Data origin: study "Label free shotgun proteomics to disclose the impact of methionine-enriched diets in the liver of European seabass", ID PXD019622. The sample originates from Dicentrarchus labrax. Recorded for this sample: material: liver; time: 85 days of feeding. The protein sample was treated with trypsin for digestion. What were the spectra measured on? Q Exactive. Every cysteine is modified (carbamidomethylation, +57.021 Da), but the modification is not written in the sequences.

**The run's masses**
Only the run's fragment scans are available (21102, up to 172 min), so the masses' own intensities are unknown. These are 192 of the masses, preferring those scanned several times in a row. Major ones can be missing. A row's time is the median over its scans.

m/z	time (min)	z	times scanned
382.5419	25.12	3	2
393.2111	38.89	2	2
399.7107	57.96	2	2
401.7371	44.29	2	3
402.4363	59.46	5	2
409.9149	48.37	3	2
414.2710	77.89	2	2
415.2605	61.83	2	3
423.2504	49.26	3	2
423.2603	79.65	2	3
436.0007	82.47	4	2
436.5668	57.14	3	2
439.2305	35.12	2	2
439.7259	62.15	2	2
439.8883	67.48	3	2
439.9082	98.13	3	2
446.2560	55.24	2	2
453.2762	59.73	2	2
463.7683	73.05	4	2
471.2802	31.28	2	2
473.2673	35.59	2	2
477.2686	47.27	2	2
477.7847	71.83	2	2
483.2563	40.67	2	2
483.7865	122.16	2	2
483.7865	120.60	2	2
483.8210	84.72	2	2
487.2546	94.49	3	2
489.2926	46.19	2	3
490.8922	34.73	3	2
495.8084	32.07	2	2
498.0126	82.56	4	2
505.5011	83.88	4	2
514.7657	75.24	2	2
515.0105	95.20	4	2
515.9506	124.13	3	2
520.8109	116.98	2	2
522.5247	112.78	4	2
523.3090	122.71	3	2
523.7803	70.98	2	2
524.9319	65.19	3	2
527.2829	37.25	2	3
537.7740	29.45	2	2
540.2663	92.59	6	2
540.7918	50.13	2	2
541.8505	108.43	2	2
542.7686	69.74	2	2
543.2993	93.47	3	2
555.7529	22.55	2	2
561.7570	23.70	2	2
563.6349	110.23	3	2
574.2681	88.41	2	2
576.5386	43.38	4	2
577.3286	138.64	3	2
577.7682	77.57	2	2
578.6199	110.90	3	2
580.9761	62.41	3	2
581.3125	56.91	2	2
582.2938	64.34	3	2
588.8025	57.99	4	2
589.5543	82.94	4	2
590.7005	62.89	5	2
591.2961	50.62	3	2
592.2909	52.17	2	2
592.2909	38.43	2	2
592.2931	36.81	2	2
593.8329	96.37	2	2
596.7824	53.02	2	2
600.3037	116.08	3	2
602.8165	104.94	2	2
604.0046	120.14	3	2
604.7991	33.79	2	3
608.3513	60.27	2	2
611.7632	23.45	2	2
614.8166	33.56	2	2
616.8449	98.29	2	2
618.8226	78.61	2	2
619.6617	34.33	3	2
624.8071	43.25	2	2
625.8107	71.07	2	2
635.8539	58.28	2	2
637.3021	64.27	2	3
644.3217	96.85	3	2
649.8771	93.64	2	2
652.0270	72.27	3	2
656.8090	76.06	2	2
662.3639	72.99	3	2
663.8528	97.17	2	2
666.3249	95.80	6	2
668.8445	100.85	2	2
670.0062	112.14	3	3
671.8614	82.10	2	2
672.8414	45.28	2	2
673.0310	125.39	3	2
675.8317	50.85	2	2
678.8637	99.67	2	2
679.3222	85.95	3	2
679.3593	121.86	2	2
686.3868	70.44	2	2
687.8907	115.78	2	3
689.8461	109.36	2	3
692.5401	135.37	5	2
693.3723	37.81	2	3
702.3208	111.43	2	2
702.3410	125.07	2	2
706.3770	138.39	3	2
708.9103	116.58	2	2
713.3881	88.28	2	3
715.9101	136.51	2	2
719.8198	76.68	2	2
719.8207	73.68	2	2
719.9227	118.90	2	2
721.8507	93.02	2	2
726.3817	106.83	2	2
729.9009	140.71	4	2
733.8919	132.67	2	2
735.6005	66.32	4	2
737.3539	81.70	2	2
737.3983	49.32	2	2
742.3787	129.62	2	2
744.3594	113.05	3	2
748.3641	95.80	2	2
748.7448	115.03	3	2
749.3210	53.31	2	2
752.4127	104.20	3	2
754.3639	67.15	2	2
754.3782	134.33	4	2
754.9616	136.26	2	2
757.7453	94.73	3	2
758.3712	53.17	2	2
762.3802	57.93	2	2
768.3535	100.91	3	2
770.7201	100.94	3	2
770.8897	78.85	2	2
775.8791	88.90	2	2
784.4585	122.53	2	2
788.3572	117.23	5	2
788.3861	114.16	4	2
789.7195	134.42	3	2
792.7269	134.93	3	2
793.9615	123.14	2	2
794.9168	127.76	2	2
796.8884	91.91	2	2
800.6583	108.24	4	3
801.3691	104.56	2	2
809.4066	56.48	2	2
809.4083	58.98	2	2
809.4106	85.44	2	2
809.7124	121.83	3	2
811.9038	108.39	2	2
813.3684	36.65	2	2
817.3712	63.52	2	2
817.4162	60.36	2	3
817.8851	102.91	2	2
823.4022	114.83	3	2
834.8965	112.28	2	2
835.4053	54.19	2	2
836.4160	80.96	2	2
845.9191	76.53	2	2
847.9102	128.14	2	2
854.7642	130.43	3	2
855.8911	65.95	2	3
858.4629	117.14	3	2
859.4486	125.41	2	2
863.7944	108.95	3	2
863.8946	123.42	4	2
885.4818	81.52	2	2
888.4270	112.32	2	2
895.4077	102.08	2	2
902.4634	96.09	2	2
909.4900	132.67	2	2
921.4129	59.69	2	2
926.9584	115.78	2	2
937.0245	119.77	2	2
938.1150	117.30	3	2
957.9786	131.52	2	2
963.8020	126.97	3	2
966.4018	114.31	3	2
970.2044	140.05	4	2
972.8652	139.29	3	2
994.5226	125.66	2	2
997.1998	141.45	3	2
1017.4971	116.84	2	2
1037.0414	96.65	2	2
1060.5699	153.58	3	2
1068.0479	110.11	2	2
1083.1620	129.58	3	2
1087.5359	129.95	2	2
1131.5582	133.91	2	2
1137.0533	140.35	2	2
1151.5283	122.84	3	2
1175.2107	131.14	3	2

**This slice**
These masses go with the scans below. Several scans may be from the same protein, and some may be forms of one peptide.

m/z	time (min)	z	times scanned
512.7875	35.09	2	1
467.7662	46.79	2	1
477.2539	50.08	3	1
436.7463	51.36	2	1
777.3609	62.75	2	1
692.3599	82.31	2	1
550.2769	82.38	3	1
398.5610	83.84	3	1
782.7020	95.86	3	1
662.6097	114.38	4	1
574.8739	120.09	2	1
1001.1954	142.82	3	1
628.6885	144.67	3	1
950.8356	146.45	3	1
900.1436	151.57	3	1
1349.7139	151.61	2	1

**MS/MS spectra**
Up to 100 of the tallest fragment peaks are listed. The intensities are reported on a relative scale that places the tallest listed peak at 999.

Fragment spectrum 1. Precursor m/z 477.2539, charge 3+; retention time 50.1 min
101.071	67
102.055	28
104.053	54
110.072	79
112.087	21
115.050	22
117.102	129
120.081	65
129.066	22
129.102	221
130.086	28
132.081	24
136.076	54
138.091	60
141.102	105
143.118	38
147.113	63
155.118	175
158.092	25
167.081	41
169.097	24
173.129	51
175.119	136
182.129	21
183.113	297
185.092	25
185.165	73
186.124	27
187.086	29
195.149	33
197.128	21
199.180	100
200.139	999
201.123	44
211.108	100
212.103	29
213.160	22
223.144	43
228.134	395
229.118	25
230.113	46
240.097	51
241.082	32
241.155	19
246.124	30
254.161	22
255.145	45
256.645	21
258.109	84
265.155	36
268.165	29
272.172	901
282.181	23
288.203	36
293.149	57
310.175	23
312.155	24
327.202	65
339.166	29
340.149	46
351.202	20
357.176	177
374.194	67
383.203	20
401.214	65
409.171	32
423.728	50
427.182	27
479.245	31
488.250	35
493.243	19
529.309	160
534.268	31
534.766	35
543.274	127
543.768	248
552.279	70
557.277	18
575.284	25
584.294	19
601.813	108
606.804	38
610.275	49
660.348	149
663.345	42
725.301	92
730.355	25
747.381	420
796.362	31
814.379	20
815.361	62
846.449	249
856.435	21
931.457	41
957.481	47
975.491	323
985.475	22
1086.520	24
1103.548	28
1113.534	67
Assignment: NLVQEVSMKEPR
How sure: 99%
Other possibilities: n/a
From: Multifunctional protein CAD (cad, A0A8C4HKD8)
Explained peaks:
175.119 y1 +R
272.172 y2 +P
401.214 y3 +E
529.309 y4 +K
265.155 y4++
660.348 y5 +M
747.381 y6 +S
374.194 y6++
846.449 y7 +V
423.728 y7++
975.491 y8 +E
488.250 y8++
1103.548 y9 +Q
552.279 y9++
601.813 y10++ +V
228.134 b2 +NL
327.202 b3 +V
158.092 y1-NH3
254.161 y2-H2O
255.145 y2-NH3
383.203 y3-H2O
256.645 y4-NH3++
730.355 y6-NH3
957.481 y8-H2O
479.245 y8-H2O++
1086.520 y9-NH3
543.274 y9-H2O++
543.768 y9-NH3++
211.108 b2-NH3
310.175 b3-NH3
200.139 a2
185.165 LV-CO internal
201.123 EV-CO internal
213.160 LV internal
229.118 EV internal
230.113 QE-CO internal
240.097 QE-H2O internal
258.109 QE internal
339.166 VQE-H2O internal
357.176 VQE internal
101.071 immonium Q
102.055 immonium E
104.053 immonium M
112.087 immonium R-NH3

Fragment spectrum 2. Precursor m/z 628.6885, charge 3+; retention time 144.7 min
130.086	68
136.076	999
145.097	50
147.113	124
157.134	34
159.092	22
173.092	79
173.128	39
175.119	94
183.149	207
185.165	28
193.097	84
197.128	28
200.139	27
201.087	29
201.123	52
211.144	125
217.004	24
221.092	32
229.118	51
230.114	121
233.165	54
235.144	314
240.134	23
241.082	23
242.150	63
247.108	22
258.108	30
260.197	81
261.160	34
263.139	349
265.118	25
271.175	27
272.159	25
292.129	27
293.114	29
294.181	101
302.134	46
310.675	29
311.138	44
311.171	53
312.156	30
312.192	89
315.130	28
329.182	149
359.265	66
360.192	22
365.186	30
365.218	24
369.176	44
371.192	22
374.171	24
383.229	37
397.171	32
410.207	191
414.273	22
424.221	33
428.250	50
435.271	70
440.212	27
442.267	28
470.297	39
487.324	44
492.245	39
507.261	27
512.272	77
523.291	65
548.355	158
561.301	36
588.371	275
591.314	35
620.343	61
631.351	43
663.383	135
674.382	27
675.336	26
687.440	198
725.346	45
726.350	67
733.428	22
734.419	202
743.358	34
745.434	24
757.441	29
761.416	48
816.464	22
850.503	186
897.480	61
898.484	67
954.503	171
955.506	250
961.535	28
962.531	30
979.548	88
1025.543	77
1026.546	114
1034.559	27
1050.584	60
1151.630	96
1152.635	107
Assignment: VYFLPITAEYVTQVIK
How sure: 99%
Other possibilities: n/a
From: Multifunctional protein CAD (cad, A0A8C4HKD8)
Explained peaks:
147.113 y1 +K
260.197 y2 +I
359.265 y3 +V
487.324 y4 +Q
588.371 y5 +T
687.440 y6 +V
850.503 y7 +Y
979.548 y8 +E
1050.584 y9 +A
1151.630 y10 +T
263.139 b2 +VY
410.207 b3 +F
523.291 b4 +L
620.343 b5 +P
733.428 b6 +I
1034.559 b9 +TAE
130.086 y1-NH3
470.297 y4-NH3
961.535 y8-H2O
816.464 b7-H2O
235.144 a2
145.097 TA-CO internal
173.092 TA internal
173.128 VT-CO internal
183.149 LP-CO internal
201.087 AE internal
201.123 VT internal
211.144 LP internal
230.114 TQ internal
233.165 FL-CO internal
261.160 FL internal
265.118 EY-CO internal
293.114 EY internal
294.181 PIT-H2O internal
302.134 TAE internal
311.138 YF internal
311.171 VTQ-H2O internal
312.192 PIT internal
329.182 VTQ internal
383.229 PITA internal
424.221 YFL internal
428.250 VTQV internal
442.267 TQVI internal
492.245 YVTQ internal
512.272 PITAE internal
675.336 PITAEY internal
136.076 immonium Y
962.531 y8-H2O isotope
1152.635 y10 isotope

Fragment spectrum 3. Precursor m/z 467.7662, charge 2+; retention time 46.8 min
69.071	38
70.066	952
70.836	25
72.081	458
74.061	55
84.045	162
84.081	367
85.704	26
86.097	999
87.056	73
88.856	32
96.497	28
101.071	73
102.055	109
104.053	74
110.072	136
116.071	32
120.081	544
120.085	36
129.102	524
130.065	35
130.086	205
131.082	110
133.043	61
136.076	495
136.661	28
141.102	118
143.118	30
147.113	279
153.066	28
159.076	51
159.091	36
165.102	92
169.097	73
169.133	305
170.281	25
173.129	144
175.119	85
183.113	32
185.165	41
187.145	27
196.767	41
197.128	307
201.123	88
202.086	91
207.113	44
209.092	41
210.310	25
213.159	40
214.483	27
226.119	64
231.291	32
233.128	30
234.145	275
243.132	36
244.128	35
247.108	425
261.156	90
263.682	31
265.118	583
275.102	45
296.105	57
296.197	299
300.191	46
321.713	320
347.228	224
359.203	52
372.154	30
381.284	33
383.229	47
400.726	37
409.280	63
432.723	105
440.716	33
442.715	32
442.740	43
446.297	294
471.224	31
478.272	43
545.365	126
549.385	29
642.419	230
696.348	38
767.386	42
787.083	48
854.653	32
Assignment: EYPVVISK
How sure: 99%
Other possibilities: n/a
From: Multifunctional protein CAD (cad, A0A8C4HKD8)
Explained peaks:
147.113 y1 +K
234.145 y2 +S
347.228 y3 +I
446.297 y4 +V
545.365 y5 +V
642.419 y6 +P
321.713 y6++
129.102 y1-H2O
130.086 y1-NH3
275.102 b2-H2O
372.154 b3-H2O
471.224 b4-H2O
102.055 a1
265.118 a2
169.133 PV-CO internal
173.129 IS-CO internal
183.113 IS-H2O internal
185.165 VI-CO internal
197.128 PV internal
201.123 IS internal
213.159 VI internal
296.197 PVV internal
300.191 VIS internal
409.280 PVVI internal
70.066 immonium P
72.081 immonium V
84.045 immonium E-H2O
84.081 immonium K-NH3
86.097 immonium L/I
136.076 immonium Y

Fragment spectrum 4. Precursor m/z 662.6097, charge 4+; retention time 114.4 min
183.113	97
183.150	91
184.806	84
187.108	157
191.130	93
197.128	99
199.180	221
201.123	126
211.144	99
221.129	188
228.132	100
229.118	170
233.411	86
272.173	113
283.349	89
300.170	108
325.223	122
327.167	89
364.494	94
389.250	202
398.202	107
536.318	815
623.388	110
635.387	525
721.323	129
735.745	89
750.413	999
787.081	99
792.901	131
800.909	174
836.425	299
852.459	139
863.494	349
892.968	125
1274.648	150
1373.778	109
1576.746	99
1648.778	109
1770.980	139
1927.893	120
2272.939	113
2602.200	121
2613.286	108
Assignment: KPVINAGDGVGEHPTQALLDVFTIR
How sure: 90%
Other possibilities: n/a
From: Multifunctional protein CAD (cad, A0A8C4HKD8)
Explained peaks:
389.250 y3 +TIR
536.318 y4 +F
635.387 y5 +V
750.413 y6 +D
863.494 y7 +L
1373.778 y12
325.223 b3 +KPV
623.388 b6 +INA
852.459 b9 +GDG
1274.648 b13
800.909 b16++ +PTQ
836.425 b17++ +A
892.968 b18++ +L
211.144 b4-NH3++
197.128 PV internal
201.123 LD-CO internal
228.132 IN internal
229.118 LD internal
327.167 PTQ internal
398.202 PTQA internal

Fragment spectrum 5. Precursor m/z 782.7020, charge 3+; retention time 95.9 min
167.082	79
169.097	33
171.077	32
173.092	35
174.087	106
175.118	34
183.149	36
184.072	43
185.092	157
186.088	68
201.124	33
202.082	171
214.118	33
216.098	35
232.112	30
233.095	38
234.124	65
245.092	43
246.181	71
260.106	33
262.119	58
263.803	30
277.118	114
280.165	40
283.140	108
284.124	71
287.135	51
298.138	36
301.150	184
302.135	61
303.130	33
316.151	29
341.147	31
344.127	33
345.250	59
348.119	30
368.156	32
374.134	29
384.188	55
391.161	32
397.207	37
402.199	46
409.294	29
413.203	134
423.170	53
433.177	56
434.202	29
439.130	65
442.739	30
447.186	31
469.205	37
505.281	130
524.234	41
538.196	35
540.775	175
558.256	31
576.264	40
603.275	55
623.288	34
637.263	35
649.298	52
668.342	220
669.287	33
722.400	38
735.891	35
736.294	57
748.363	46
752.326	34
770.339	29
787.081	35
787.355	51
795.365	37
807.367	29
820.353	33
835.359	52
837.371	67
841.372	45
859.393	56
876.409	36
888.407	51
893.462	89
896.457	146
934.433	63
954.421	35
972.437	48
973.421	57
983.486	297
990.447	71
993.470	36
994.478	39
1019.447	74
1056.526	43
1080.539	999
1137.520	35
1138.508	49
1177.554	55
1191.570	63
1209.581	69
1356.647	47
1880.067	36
Assignment: NSVTNSTTANFEPSLDYCVVK
How sure: 99%
Other possibilities: n/a
From: Multifunctional protein CAD (cad, A0A8C4HKD8)
Explained peaks:
246.181 y2 +VK
345.250 y3 +V
505.281 y4 +C
668.342 y5 +Y
896.457 y7 +LD
983.486 y8 +S
1080.539 y9 +P
540.775 y9++
1209.581 y10 +E
1356.647 y11 +F
202.082 b2 +NS
301.150 b3 +V
402.199 b4 +T
603.275 b6 +NS
876.409 b9 +TTA
990.447 b10 +N
1137.520 b11 +F
1191.570 y10-H2O
184.072 b2-H2O
283.140 b3-H2O
284.124 b3-NH3
384.188 b4-H2O
787.355 b8-H2O
972.437 b10-H2O
973.421 b10-NH3
174.087 a2
167.082 PS-H2O internal
173.092 TA internal
185.092 PS internal
186.088 AN internal
201.124 VT internal
216.098 TN internal
232.112 CV-CO internal
234.124 NF-CO internal
260.106 CV internal
262.119 NF internal
277.118 FE internal
287.135 TAN internal
298.138 SLD-H2O internal
303.130 TNS internal
316.151 SLD internal
391.161 NFE internal
413.203 PSLD internal
423.170 YCV internal
434.202 TANF internal
439.130 DYC internal
538.196 DYCV internal
576.264 PSLDY internal
736.294 PSLDYC internal

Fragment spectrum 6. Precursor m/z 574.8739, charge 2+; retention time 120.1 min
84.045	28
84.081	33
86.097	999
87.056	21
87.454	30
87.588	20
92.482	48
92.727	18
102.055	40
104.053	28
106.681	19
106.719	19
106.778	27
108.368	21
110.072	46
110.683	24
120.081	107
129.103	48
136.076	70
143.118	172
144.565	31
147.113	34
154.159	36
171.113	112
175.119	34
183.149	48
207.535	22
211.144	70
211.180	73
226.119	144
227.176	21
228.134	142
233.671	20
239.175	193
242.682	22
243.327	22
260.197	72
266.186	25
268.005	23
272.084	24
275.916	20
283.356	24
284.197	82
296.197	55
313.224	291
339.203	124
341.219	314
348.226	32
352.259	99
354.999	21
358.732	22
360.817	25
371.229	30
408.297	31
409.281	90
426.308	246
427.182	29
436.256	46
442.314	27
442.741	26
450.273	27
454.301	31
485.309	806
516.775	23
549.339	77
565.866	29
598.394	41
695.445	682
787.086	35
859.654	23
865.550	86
Assignment: LGLGIPLPQLK
How sure: 99%
Other possibilities: n/a
From: Multifunctional protein CAD (cad, A0A8C4HKD8)
Explained peaks:
147.113 y1 +K
260.197 y2 +L
485.309 y4 +PQ
598.394 y5 +L
695.445 y6 +P
348.226 y6++
865.550 y8 +GI
171.113 b2 +LG
284.197 b3 +L
341.219 b4 +G
454.301 b5 +I
129.103 y1-H2O
371.229 y3-NH3
266.186 b3-H2O
143.118 a2
313.224 a4
426.308 a5
565.866 p-H2O++
183.149 IP-CO internal
211.144 IP internal
226.119 PQ internal
228.134 GLG internal
339.203 LPQ internal
436.256 PLPQ internal
549.339 PLPQL internal
84.045 immonium Q-NH3
84.081 immonium K-NH3
86.097 immonium L/I

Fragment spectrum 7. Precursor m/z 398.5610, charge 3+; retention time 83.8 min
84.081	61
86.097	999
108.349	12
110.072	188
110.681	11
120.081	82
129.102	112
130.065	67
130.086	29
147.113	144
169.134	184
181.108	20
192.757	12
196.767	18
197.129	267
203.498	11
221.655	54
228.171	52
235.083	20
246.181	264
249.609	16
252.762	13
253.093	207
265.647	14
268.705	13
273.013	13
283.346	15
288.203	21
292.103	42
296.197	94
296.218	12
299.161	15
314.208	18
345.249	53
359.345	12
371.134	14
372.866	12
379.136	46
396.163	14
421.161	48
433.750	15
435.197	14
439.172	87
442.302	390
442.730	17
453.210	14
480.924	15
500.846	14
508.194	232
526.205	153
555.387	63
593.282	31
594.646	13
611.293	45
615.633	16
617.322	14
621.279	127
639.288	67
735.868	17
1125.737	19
Assignment: HDWSIIPVVK
How sure: 99%
Other possibilities: n/a
From: Multifunctional protein CAD (cad, A0A8C4HKD8)
Explained peaks:
147.113 y1 +K
246.181 y2 +V
345.249 y3 +V
442.302 y4 +P
221.655 y4++
555.387 y5 +I
253.093 b2 +HD
439.172 b3 +W
526.205 b4 +S
639.288 b5 +I
129.102 y1-H2O
130.086 y1-NH3
228.171 y2-H2O
235.083 b2-H2O
421.161 b3-H2O
508.194 b4-H2O
621.279 b5-H2O
611.293 a5
169.134 PV-CO internal
197.129 PV internal
296.197 PVV internal
314.208 SII internal
84.081 immonium K-NH3
86.097 immonium L/I
110.072 immonium H

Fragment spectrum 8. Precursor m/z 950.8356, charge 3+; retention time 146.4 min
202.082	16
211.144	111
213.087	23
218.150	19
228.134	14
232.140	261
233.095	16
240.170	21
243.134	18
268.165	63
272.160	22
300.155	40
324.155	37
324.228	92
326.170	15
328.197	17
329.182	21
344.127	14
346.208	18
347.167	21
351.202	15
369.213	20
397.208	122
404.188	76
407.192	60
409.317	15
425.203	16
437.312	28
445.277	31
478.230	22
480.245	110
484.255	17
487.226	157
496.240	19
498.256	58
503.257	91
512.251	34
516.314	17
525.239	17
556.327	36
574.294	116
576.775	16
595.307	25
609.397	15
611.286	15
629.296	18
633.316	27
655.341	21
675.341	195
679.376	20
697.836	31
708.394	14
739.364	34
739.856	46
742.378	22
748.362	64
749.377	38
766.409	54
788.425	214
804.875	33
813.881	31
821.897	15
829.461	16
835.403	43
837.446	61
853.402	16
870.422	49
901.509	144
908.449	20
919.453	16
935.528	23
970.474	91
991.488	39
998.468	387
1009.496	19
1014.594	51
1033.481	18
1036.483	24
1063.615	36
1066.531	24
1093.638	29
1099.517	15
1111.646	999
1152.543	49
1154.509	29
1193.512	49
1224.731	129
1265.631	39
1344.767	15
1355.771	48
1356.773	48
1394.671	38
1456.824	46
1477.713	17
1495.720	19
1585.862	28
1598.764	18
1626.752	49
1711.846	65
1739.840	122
Assignment: NSERPPPGYPGLETMLPLLLTAVGDGR
How sure: 99%
Other possibilities: n/a
From: Multifunctional protein CAD (cad, A0A8C4HKD8)
Explained peaks:
232.140 y2 +GR
347.167 y3 +D
404.188 y4 +G
503.257 y5 +V
574.294 y6 +A
675.341 y7 +T
788.425 y8 +L
901.509 y9 +L
1014.594 y10 +L
1111.646 y11 +P
556.327 y11++
1224.731 y12 +L
1355.771 y13 +M
1456.824 y14 +T
1585.862 y15 +E
202.082 b2 +NS
487.226 b4 +ER
835.403 b8
998.468 b9 +Y
1152.543 b11 +PG
576.775 b11++
1265.631 b12 +L
633.316 b12++
1394.671 b13 +E
697.836 b13++
1495.720 b14 +T
748.362 b14++
1626.752 b15 +M
813.881 b15++
1739.840 b16 +L
870.422 b16++
1093.638 y11-H2O
1477.713 b14-H2O
739.364 b14-H2O++
804.875 b15-H2O++
970.474 a9
1598.764 a15
1711.846 a16
211.144 LP internal
228.134 AVG internal
233.095 TM internal
243.134 LE internal
268.165 PGL internal
272.160 TAV internal
300.155 GLE internal
324.228 LPL internal
329.182 TAVG internal
397.208 PGLE internal
437.312 LPLL internal
498.256 PGLET internal
512.251 PPPGY internal
609.397 PLLLTA internal
629.296 PGLETM internal
1356.773 y13 isotope

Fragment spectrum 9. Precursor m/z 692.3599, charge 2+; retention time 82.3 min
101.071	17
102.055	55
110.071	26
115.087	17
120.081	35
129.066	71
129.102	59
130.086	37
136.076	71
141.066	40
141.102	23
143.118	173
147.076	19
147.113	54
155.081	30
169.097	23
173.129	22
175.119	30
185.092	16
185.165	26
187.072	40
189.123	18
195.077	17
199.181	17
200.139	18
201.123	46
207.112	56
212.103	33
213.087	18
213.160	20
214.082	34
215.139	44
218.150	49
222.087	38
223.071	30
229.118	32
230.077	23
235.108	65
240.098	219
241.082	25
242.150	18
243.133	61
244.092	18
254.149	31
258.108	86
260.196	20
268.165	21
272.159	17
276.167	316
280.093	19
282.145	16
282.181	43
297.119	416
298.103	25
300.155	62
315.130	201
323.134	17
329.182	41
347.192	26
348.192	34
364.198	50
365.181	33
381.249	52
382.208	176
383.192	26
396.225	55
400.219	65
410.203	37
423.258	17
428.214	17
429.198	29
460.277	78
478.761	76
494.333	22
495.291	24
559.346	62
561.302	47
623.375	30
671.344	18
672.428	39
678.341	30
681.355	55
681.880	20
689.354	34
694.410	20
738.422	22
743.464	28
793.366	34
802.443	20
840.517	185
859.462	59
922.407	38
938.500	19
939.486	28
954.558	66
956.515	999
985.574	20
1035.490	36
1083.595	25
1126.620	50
Assignment: EQGIPGLQGIDTR
How sure: 90%
Other possibilities: n/a
From: Multifunctional protein CAD (cad, A0A8C4HKD8)
Explained peaks:
175.119 y1 +R
276.167 y2 +T
561.302 y5 +GID
689.354 y6 +Q
802.443 y7 +L
859.462 y8 +G
956.515 y9 +P
478.761 y9++
1126.620 y11 +GI
258.108 b2 +EQ
315.130 b3 +G
428.214 b4 +I
671.344 y6-H2O
938.500 y9-H2O
939.486 y9-NH3
240.098 b2-H2O
241.082 b2-NH3
297.119 b3-H2O
298.103 b3-NH3
410.203 b4-H2O
678.341 b7-NH3
102.055 a1
400.219 a4
155.081 PG internal
201.123 ID-CO internal
229.118 ID internal
242.150 LQ internal
268.165 GIP internal
381.249 IPGL internal
396.225 QGIP internal
101.071 immonium Q

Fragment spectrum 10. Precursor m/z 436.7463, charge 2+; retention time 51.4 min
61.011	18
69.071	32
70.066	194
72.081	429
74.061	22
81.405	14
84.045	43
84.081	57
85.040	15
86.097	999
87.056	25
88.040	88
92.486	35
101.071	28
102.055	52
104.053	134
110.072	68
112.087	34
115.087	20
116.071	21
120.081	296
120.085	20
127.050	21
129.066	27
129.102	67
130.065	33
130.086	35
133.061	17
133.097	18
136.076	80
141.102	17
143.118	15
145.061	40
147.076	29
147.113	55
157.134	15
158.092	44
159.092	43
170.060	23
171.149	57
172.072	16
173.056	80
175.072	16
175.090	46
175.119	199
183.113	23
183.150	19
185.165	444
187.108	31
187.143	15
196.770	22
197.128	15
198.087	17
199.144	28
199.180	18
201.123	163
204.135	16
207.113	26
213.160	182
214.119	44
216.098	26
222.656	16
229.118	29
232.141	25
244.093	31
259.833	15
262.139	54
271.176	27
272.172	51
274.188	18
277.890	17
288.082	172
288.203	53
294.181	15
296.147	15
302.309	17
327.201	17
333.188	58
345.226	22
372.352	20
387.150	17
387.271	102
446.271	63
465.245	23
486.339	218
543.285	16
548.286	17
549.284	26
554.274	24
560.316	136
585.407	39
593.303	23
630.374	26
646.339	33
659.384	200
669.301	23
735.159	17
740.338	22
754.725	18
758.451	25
Assignment: DGDVVVLR
How sure: 99%
Other possibilities: n/a
From: Ubiquitin-like domain-containing protein (ddi2, A0A8C4NZQ8)
Explained peaks:
175.119 y1 +R
288.203 y2 +L
387.271 y3 +V
486.339 y4 +V
585.407 y5 +V
173.056 b2 +DG
288.082 b3 +D
387.150 b4 +V
158.092 y1-NH3
271.176 y2-NH3
88.040 a1
145.061 a2
72.081 immonium V
86.097 immonium L/I
112.087 immonium R-NH3
Apparently also in the isolation window: IVVNLTGR, charge 2, m/z 436.27; its peaks: b2 213.160, y2 232.141, y3 333.188, y4 446.271, y5 560.316, y6 659.384, y7 758.451

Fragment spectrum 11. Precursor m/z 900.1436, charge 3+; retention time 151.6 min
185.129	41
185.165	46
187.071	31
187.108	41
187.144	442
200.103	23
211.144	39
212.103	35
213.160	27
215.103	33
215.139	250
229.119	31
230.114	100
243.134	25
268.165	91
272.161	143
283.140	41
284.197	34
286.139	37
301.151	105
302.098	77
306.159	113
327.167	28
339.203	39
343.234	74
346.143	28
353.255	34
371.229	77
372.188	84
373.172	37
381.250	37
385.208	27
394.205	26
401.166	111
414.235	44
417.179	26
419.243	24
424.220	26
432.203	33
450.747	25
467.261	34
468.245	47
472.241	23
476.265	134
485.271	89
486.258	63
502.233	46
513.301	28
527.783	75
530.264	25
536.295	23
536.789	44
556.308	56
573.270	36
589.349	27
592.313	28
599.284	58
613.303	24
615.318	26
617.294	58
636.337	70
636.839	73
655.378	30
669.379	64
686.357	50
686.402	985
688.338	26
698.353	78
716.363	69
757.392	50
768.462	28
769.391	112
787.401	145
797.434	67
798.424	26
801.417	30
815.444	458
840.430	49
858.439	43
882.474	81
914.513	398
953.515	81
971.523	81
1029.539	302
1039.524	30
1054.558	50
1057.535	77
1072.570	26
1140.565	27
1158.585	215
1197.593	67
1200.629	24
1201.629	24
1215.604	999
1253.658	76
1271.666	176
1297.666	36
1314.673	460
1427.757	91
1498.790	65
Assignment: TLGVDMVALATQAIVGEDVEPLGLMR
How sure: 99%
Other possibilities: n/a
From: Multifunctional protein CAD (cad, A0A8C4HKD8)
Explained peaks:
306.159 y2 +MR
419.243 y3 +L
476.265 y4 +G
589.349 y5 +L
686.402 y6 +P
815.444 y7 +E
914.513 y8 +V
1029.539 y9 +D
1158.585 y10 +E
1215.604 y11 +G
1314.673 y12 +V
1427.757 y13 +I
1498.790 y14 +A
215.139 b2 +TL
272.161 b3 +G
371.229 b4 +V
486.258 b5 +D
617.294 b6 +M
716.363 b7 +V
787.401 b8 +A
971.523 b10 +LA
1072.570 b11 +T
1200.629 b12 +Q
1271.666 b13 +A
669.379 y6-NH3
797.434 y7-H2O
798.424 y7-NH3
1140.565 y10-H2O
1197.593 y11-H2O
468.245 b5-H2O
599.284 b6-H2O
698.353 b7-H2O
769.391 b8-H2O
882.474 b9-H2O
953.515 b10-H2O
1054.558 b11-H2O
1253.658 b13-H2O
187.144 a2
343.234 a4
185.129 AL internal
185.165 IV-CO internal
187.071 GE internal
187.108 VD-CO internal
200.103 QA internal
211.144 PL internal
212.103 TQ-H2O internal
213.160 IV internal
215.103 VD internal
229.119 VE internal
230.114 TQ internal
268.165 PLG internal
283.140 ATQ-H2O internal
284.197 VAL internal
286.139 VGE internal
301.151 ATQ internal
302.098 GED internal
346.143 VDM internal
372.188 ATQA internal
381.250 PLGL internal
385.208 LGVD internal
401.166 VGED internal
414.235 LATQ internal
417.179 DMVA internal
1201.629 b12 isotope

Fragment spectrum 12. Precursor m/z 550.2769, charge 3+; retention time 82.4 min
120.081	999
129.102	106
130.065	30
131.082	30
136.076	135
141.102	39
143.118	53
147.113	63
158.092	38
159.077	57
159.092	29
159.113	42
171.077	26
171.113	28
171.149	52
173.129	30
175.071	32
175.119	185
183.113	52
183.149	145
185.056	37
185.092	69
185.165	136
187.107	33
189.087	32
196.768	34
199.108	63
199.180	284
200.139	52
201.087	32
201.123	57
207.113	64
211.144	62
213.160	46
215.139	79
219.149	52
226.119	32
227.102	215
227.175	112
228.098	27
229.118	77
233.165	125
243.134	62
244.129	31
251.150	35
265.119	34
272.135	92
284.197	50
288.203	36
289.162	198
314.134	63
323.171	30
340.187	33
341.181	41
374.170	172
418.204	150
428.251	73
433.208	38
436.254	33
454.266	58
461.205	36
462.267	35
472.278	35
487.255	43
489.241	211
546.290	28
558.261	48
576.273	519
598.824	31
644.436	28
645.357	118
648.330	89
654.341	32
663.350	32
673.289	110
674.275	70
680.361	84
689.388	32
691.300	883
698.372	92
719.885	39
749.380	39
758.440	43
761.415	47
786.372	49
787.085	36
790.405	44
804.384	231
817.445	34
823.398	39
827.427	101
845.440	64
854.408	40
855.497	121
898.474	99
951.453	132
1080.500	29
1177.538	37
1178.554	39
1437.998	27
Assignment: ILGTSPEFIDSAENR
How sure: 99%
Other possibilities: n/a
From: Multifunctional protein CAD (cad, A0A8C4HKD8)
Explained peaks:
175.119 y1 +R
289.162 y2 +N
418.204 y3 +E
489.241 y4 +A
576.273 y5 +S
691.300 y6 +D
804.384 y7 +I
951.453 y8 +F
1080.500 y9 +E
1177.538 y10 +P
227.175 b2 +IL
284.197 b3 +G
472.278 b5 +TS
698.372 b7 +PE
845.440 b8 +F
158.092 y1-NH3
272.135 y2-NH3
558.261 y5-H2O
673.289 y6-H2O
674.275 y6-NH3
786.372 y7-H2O
454.266 b5-H2O
680.361 b7-H2O
827.427 b8-H2O
199.180 a2
817.445 a8
131.082 GT-CO internal
143.118 LG-CO internal
159.077 GT internal
171.077 TS-H2O internal
171.113 LG internal
185.092 SP internal
189.087 TS internal
199.108 PE-CO internal
201.087 AE internal
201.123 ID-CO internal
227.102 PE internal
229.118 ID internal
314.134 SPE internal
374.170 PEF internal
461.205 SPEF internal
487.255 PEFI internal
120.081 immonium F

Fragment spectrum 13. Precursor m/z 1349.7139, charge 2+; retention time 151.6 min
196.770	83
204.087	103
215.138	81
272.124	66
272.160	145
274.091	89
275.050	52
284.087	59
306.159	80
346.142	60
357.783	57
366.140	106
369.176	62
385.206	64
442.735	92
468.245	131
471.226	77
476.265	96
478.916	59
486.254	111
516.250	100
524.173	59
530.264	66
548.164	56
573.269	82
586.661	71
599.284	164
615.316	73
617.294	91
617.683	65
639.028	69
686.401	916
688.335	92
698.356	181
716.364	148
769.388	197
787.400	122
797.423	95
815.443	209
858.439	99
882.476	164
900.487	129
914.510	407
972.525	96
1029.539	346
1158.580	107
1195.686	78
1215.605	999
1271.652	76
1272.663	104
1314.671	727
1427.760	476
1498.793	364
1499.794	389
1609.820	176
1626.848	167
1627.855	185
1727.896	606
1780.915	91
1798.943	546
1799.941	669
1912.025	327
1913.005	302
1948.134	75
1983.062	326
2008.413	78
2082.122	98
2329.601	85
The same neutral mass as scan 11, at another charge and at about the same time. The peaks in common include that scan's y7, y8, y9, y10, y11, y12, y13 and y14.
Assignment: TLGVDMVALATQAIVGEDVEPLGLMR
How sure: 99%
Other possibilities: n/a
From: Multifunctional protein CAD (cad, A0A8C4HKD8)
Explained peaks:
306.159 y2 +MR
476.265 y4 +GL
686.401 y6 +PL
815.443 y7 +E
914.510 y8 +V
1029.539 y9 +D
1158.580 y10 +E
1215.605 y11 +G
1314.671 y12 +V
1427.760 y13 +I
1498.793 y14 +A
1626.848 y15 +Q
1727.896 y16 +T
1798.943 y17 +A
1912.025 y18 +L
1983.062 y19 +A
2082.122 y20 +V
215.138 b2 +TL
272.160 b3 +G
486.254 b5 +VD
617.294 b6 +M
716.364 b7 +V
787.400 b8 +A
900.487 b9 +L
1609.820 y15-NH3
1780.915 y17-H2O
468.245 b5-H2O
599.284 b6-H2O
698.356 b7-H2O
769.388 b8-H2O
882.476 b9-H2O
272.124 GVD internal
346.142 VDM internal
385.206 LGVD internal
1499.794 y14 isotope
1627.855 y15 isotope
1799.941 y17 isotope

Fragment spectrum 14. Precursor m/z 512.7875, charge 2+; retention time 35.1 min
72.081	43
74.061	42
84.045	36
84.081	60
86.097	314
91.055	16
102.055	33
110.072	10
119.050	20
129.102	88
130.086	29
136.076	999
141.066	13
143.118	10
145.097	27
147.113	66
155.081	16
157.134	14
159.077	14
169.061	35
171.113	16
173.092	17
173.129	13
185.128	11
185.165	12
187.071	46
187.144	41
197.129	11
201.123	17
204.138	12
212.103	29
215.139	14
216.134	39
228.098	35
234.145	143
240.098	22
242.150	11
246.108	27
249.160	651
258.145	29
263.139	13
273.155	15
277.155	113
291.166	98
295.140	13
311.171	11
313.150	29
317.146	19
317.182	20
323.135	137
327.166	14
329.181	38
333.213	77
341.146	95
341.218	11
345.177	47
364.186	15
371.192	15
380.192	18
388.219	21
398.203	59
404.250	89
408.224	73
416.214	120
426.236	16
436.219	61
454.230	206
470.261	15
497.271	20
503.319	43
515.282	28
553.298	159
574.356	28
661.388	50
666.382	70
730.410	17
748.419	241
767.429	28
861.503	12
Assignment: YLSSAVAVSK
How sure: 99%
Other possibilities: n/a
From: Multifunctional protein CAD (cad, A0A8C4HKD8)
Explained peaks:
147.113 y1 +K
234.145 y2 +S
333.213 y3 +V
404.250 y4 +A
503.319 y5 +V
574.356 y6 +A
661.388 y7 +S
748.419 y8 +S
861.503 y9 +L
277.155 b2 +YL
364.186 b3 +S
129.102 y1-H2O
130.086 y1-NH3
216.134 y2-H2O
730.410 y8-H2O
249.160 a2
141.066 SA-H2O internal
143.118 AV-CO internal
159.077 SA internal
171.113 AV internal
173.129 LS-CO internal
201.123 LS internal
228.098 SSA-H2O internal
242.150 AVA internal
246.108 SSA internal
258.145 SAV internal
329.181 SAVA internal
341.218 AVAV internal
345.177 SSAV internal
72.081 immonium V
84.081 immonium K-NH3
86.097 immonium L/I
136.076 immonium Y

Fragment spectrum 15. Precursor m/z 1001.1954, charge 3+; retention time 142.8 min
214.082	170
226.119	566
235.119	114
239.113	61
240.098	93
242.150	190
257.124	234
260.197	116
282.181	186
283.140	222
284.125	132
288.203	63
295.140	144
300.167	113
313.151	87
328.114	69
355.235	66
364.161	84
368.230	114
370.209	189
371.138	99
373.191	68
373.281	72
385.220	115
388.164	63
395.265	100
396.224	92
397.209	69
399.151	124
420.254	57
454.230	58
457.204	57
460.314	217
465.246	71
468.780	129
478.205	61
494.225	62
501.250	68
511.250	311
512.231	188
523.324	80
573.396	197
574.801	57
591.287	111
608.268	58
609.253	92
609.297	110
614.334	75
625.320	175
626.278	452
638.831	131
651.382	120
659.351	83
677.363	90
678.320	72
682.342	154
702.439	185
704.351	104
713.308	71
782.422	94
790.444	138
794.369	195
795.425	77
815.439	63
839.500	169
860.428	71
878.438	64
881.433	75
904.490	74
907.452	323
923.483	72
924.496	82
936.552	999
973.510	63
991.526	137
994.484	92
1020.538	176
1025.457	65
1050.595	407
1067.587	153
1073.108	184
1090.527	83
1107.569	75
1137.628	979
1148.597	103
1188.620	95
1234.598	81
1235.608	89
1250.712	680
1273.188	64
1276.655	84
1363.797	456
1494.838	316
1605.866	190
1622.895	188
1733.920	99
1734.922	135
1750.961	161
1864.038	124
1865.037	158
Assignment: GSSPQGLDDPALLQQMLLSNPHELSLLK
How sure: 99%
Other possibilities: n/a
From: Ubiquitin-like domain-containing protein (ddi2, A0A8C4NZQ8)
Explained peaks:
260.197 y2 +LK
373.281 y3 +L
460.314 y4 +S
573.396 y5 +L
702.439 y6 +E
839.500 y7 +H
420.254 y7++
936.552 y8 +P
468.780 y8++
1050.595 y9 +N
1137.628 y10 +S
1250.712 y11 +L
1363.797 y12 +L
1494.838 y13 +M
1622.895 y14 +Q
1750.961 y15 +Q
1864.038 y16 +L
1073.108 y19++ +PAL
1273.188 y23++
457.204 b5
1025.457 b11
1605.866 y14-NH3
1733.920 y15-NH3
214.082 b3-H2O
609.297 b7-H2O
1234.598 b13-NH3
226.119 PQ internal
235.119 PH internal
242.150 LQ internal
257.124 QQ internal
282.181 PAL internal
283.140 PQG internal
284.125 DPA internal
295.140 SPQ-H2O internal
313.151 SPQ internal
328.114 DDP internal
355.235 LLQ internal
364.161 PHE internal
370.209 LQQ internal
373.191 QML internal
388.164 QQM internal
395.265 PALL internal
396.224 PQGL internal
397.209 DPAL internal
399.151 DDPA internal
478.205 NPHE internal
501.250 LQQM internal
511.250 PQGLD internal
523.324 PALLQ internal
626.278 PQGLDD internal
651.382 PALLQQ internal
677.363 PHELSL internal
1235.608 b13-NH3 isotope
1734.922 y15-NH3 isotope
1865.037 y16 isotope

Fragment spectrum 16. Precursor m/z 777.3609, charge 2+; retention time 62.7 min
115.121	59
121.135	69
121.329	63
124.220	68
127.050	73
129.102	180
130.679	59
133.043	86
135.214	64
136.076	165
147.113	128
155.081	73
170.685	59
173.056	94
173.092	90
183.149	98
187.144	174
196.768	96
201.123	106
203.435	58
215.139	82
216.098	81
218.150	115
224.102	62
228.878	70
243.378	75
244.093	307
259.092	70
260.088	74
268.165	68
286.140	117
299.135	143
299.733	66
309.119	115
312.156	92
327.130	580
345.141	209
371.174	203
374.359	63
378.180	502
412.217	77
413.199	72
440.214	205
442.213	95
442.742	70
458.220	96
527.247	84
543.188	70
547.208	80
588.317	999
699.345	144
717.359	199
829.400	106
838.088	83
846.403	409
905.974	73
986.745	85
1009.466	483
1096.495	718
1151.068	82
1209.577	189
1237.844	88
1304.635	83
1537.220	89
Assignment: GDATLSYEEPICAK
How sure: 99%
Other possibilities: n/a
From: EWS RNA-binding protein 1b (ewsr1b, A0A8C4ID38)
Explained peaks:
147.113 y1 +K
218.150 y2 +A
378.180 y3 +C
588.317 y5 +PI
717.359 y6 +E
846.403 y7 +E
1009.466 y8 +Y
1096.495 y9 +S
1209.577 y10 +L
173.056 b2 +GD
244.093 b3 +A
345.141 b4 +T
458.220 b5 +L
129.102 y1-H2O
201.123 y2-NH3
699.345 y6-H2O
327.130 b4-H2O
440.214 b5-H2O
527.247 b6-H2O
216.098 a3
155.081 AT-H2O internal
173.092 AT internal
187.144 TL-CO internal
215.139 TL internal
259.092 EE internal
371.174 PIC internal
442.213 PICA internal
133.043 immonium C(cam)
136.076 immonium Y

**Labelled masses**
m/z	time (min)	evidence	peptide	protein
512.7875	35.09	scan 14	YLSSAVAVSK	cad
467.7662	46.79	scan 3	EYPVVISK	cad
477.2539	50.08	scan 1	NLVQEVSMKEPR	cad
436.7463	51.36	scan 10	DGDVVVLR	ddi2
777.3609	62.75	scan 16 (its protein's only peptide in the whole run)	GDATLSYEEPICAK	ewsr1b (rests on one peptide)
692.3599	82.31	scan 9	EQGIPGLQGIDTR	cad
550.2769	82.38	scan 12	ILGTSPEFIDSAENR	cad
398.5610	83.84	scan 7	HDWSIIPVVK	cad
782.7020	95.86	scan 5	NSVTNSTTANFEPSLDYCVVK	cad
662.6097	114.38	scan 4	KPVINAGDGVGEHPTQALLDVFTIR	cad
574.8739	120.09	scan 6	LGLGIPLPQLK	cad
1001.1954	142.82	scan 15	GSSPQGLDDPALLQQMLLSNPHELSLLK	ddi2
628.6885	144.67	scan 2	VYFLPITAEYVTQVIK	cad
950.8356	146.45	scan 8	NSERPPPGYPGLETMLPLLLTAVGDGR	cad
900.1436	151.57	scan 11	TLGVDMVALATQAIVGEDVEPLGLMR	cad
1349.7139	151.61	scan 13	TLGVDMVALATQAIVGEDVEPLGLMR	cad

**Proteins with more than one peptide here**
- Scans 1, 2, 3, 4, 5, 6, 7, 8, 9, 11, 12, 13 and 14: 12 peptides of Multifunctional protein CAD (cad, A0A8C4HKD8). These scans cover residues 119-131, 166-177, 457-472, 716-747, 902-911, 1044-1058, 1120-1137, 1239-1264, 1708-1734 and 2056-2080 of its 2240 residues.
- Scans 10 and 15: 2 peptides of Ubiquitin-like domain-containing protein (ddi2, A0A8C4NZQ8). These scans cover residues 68-75 and 159-186 of its 928 residues.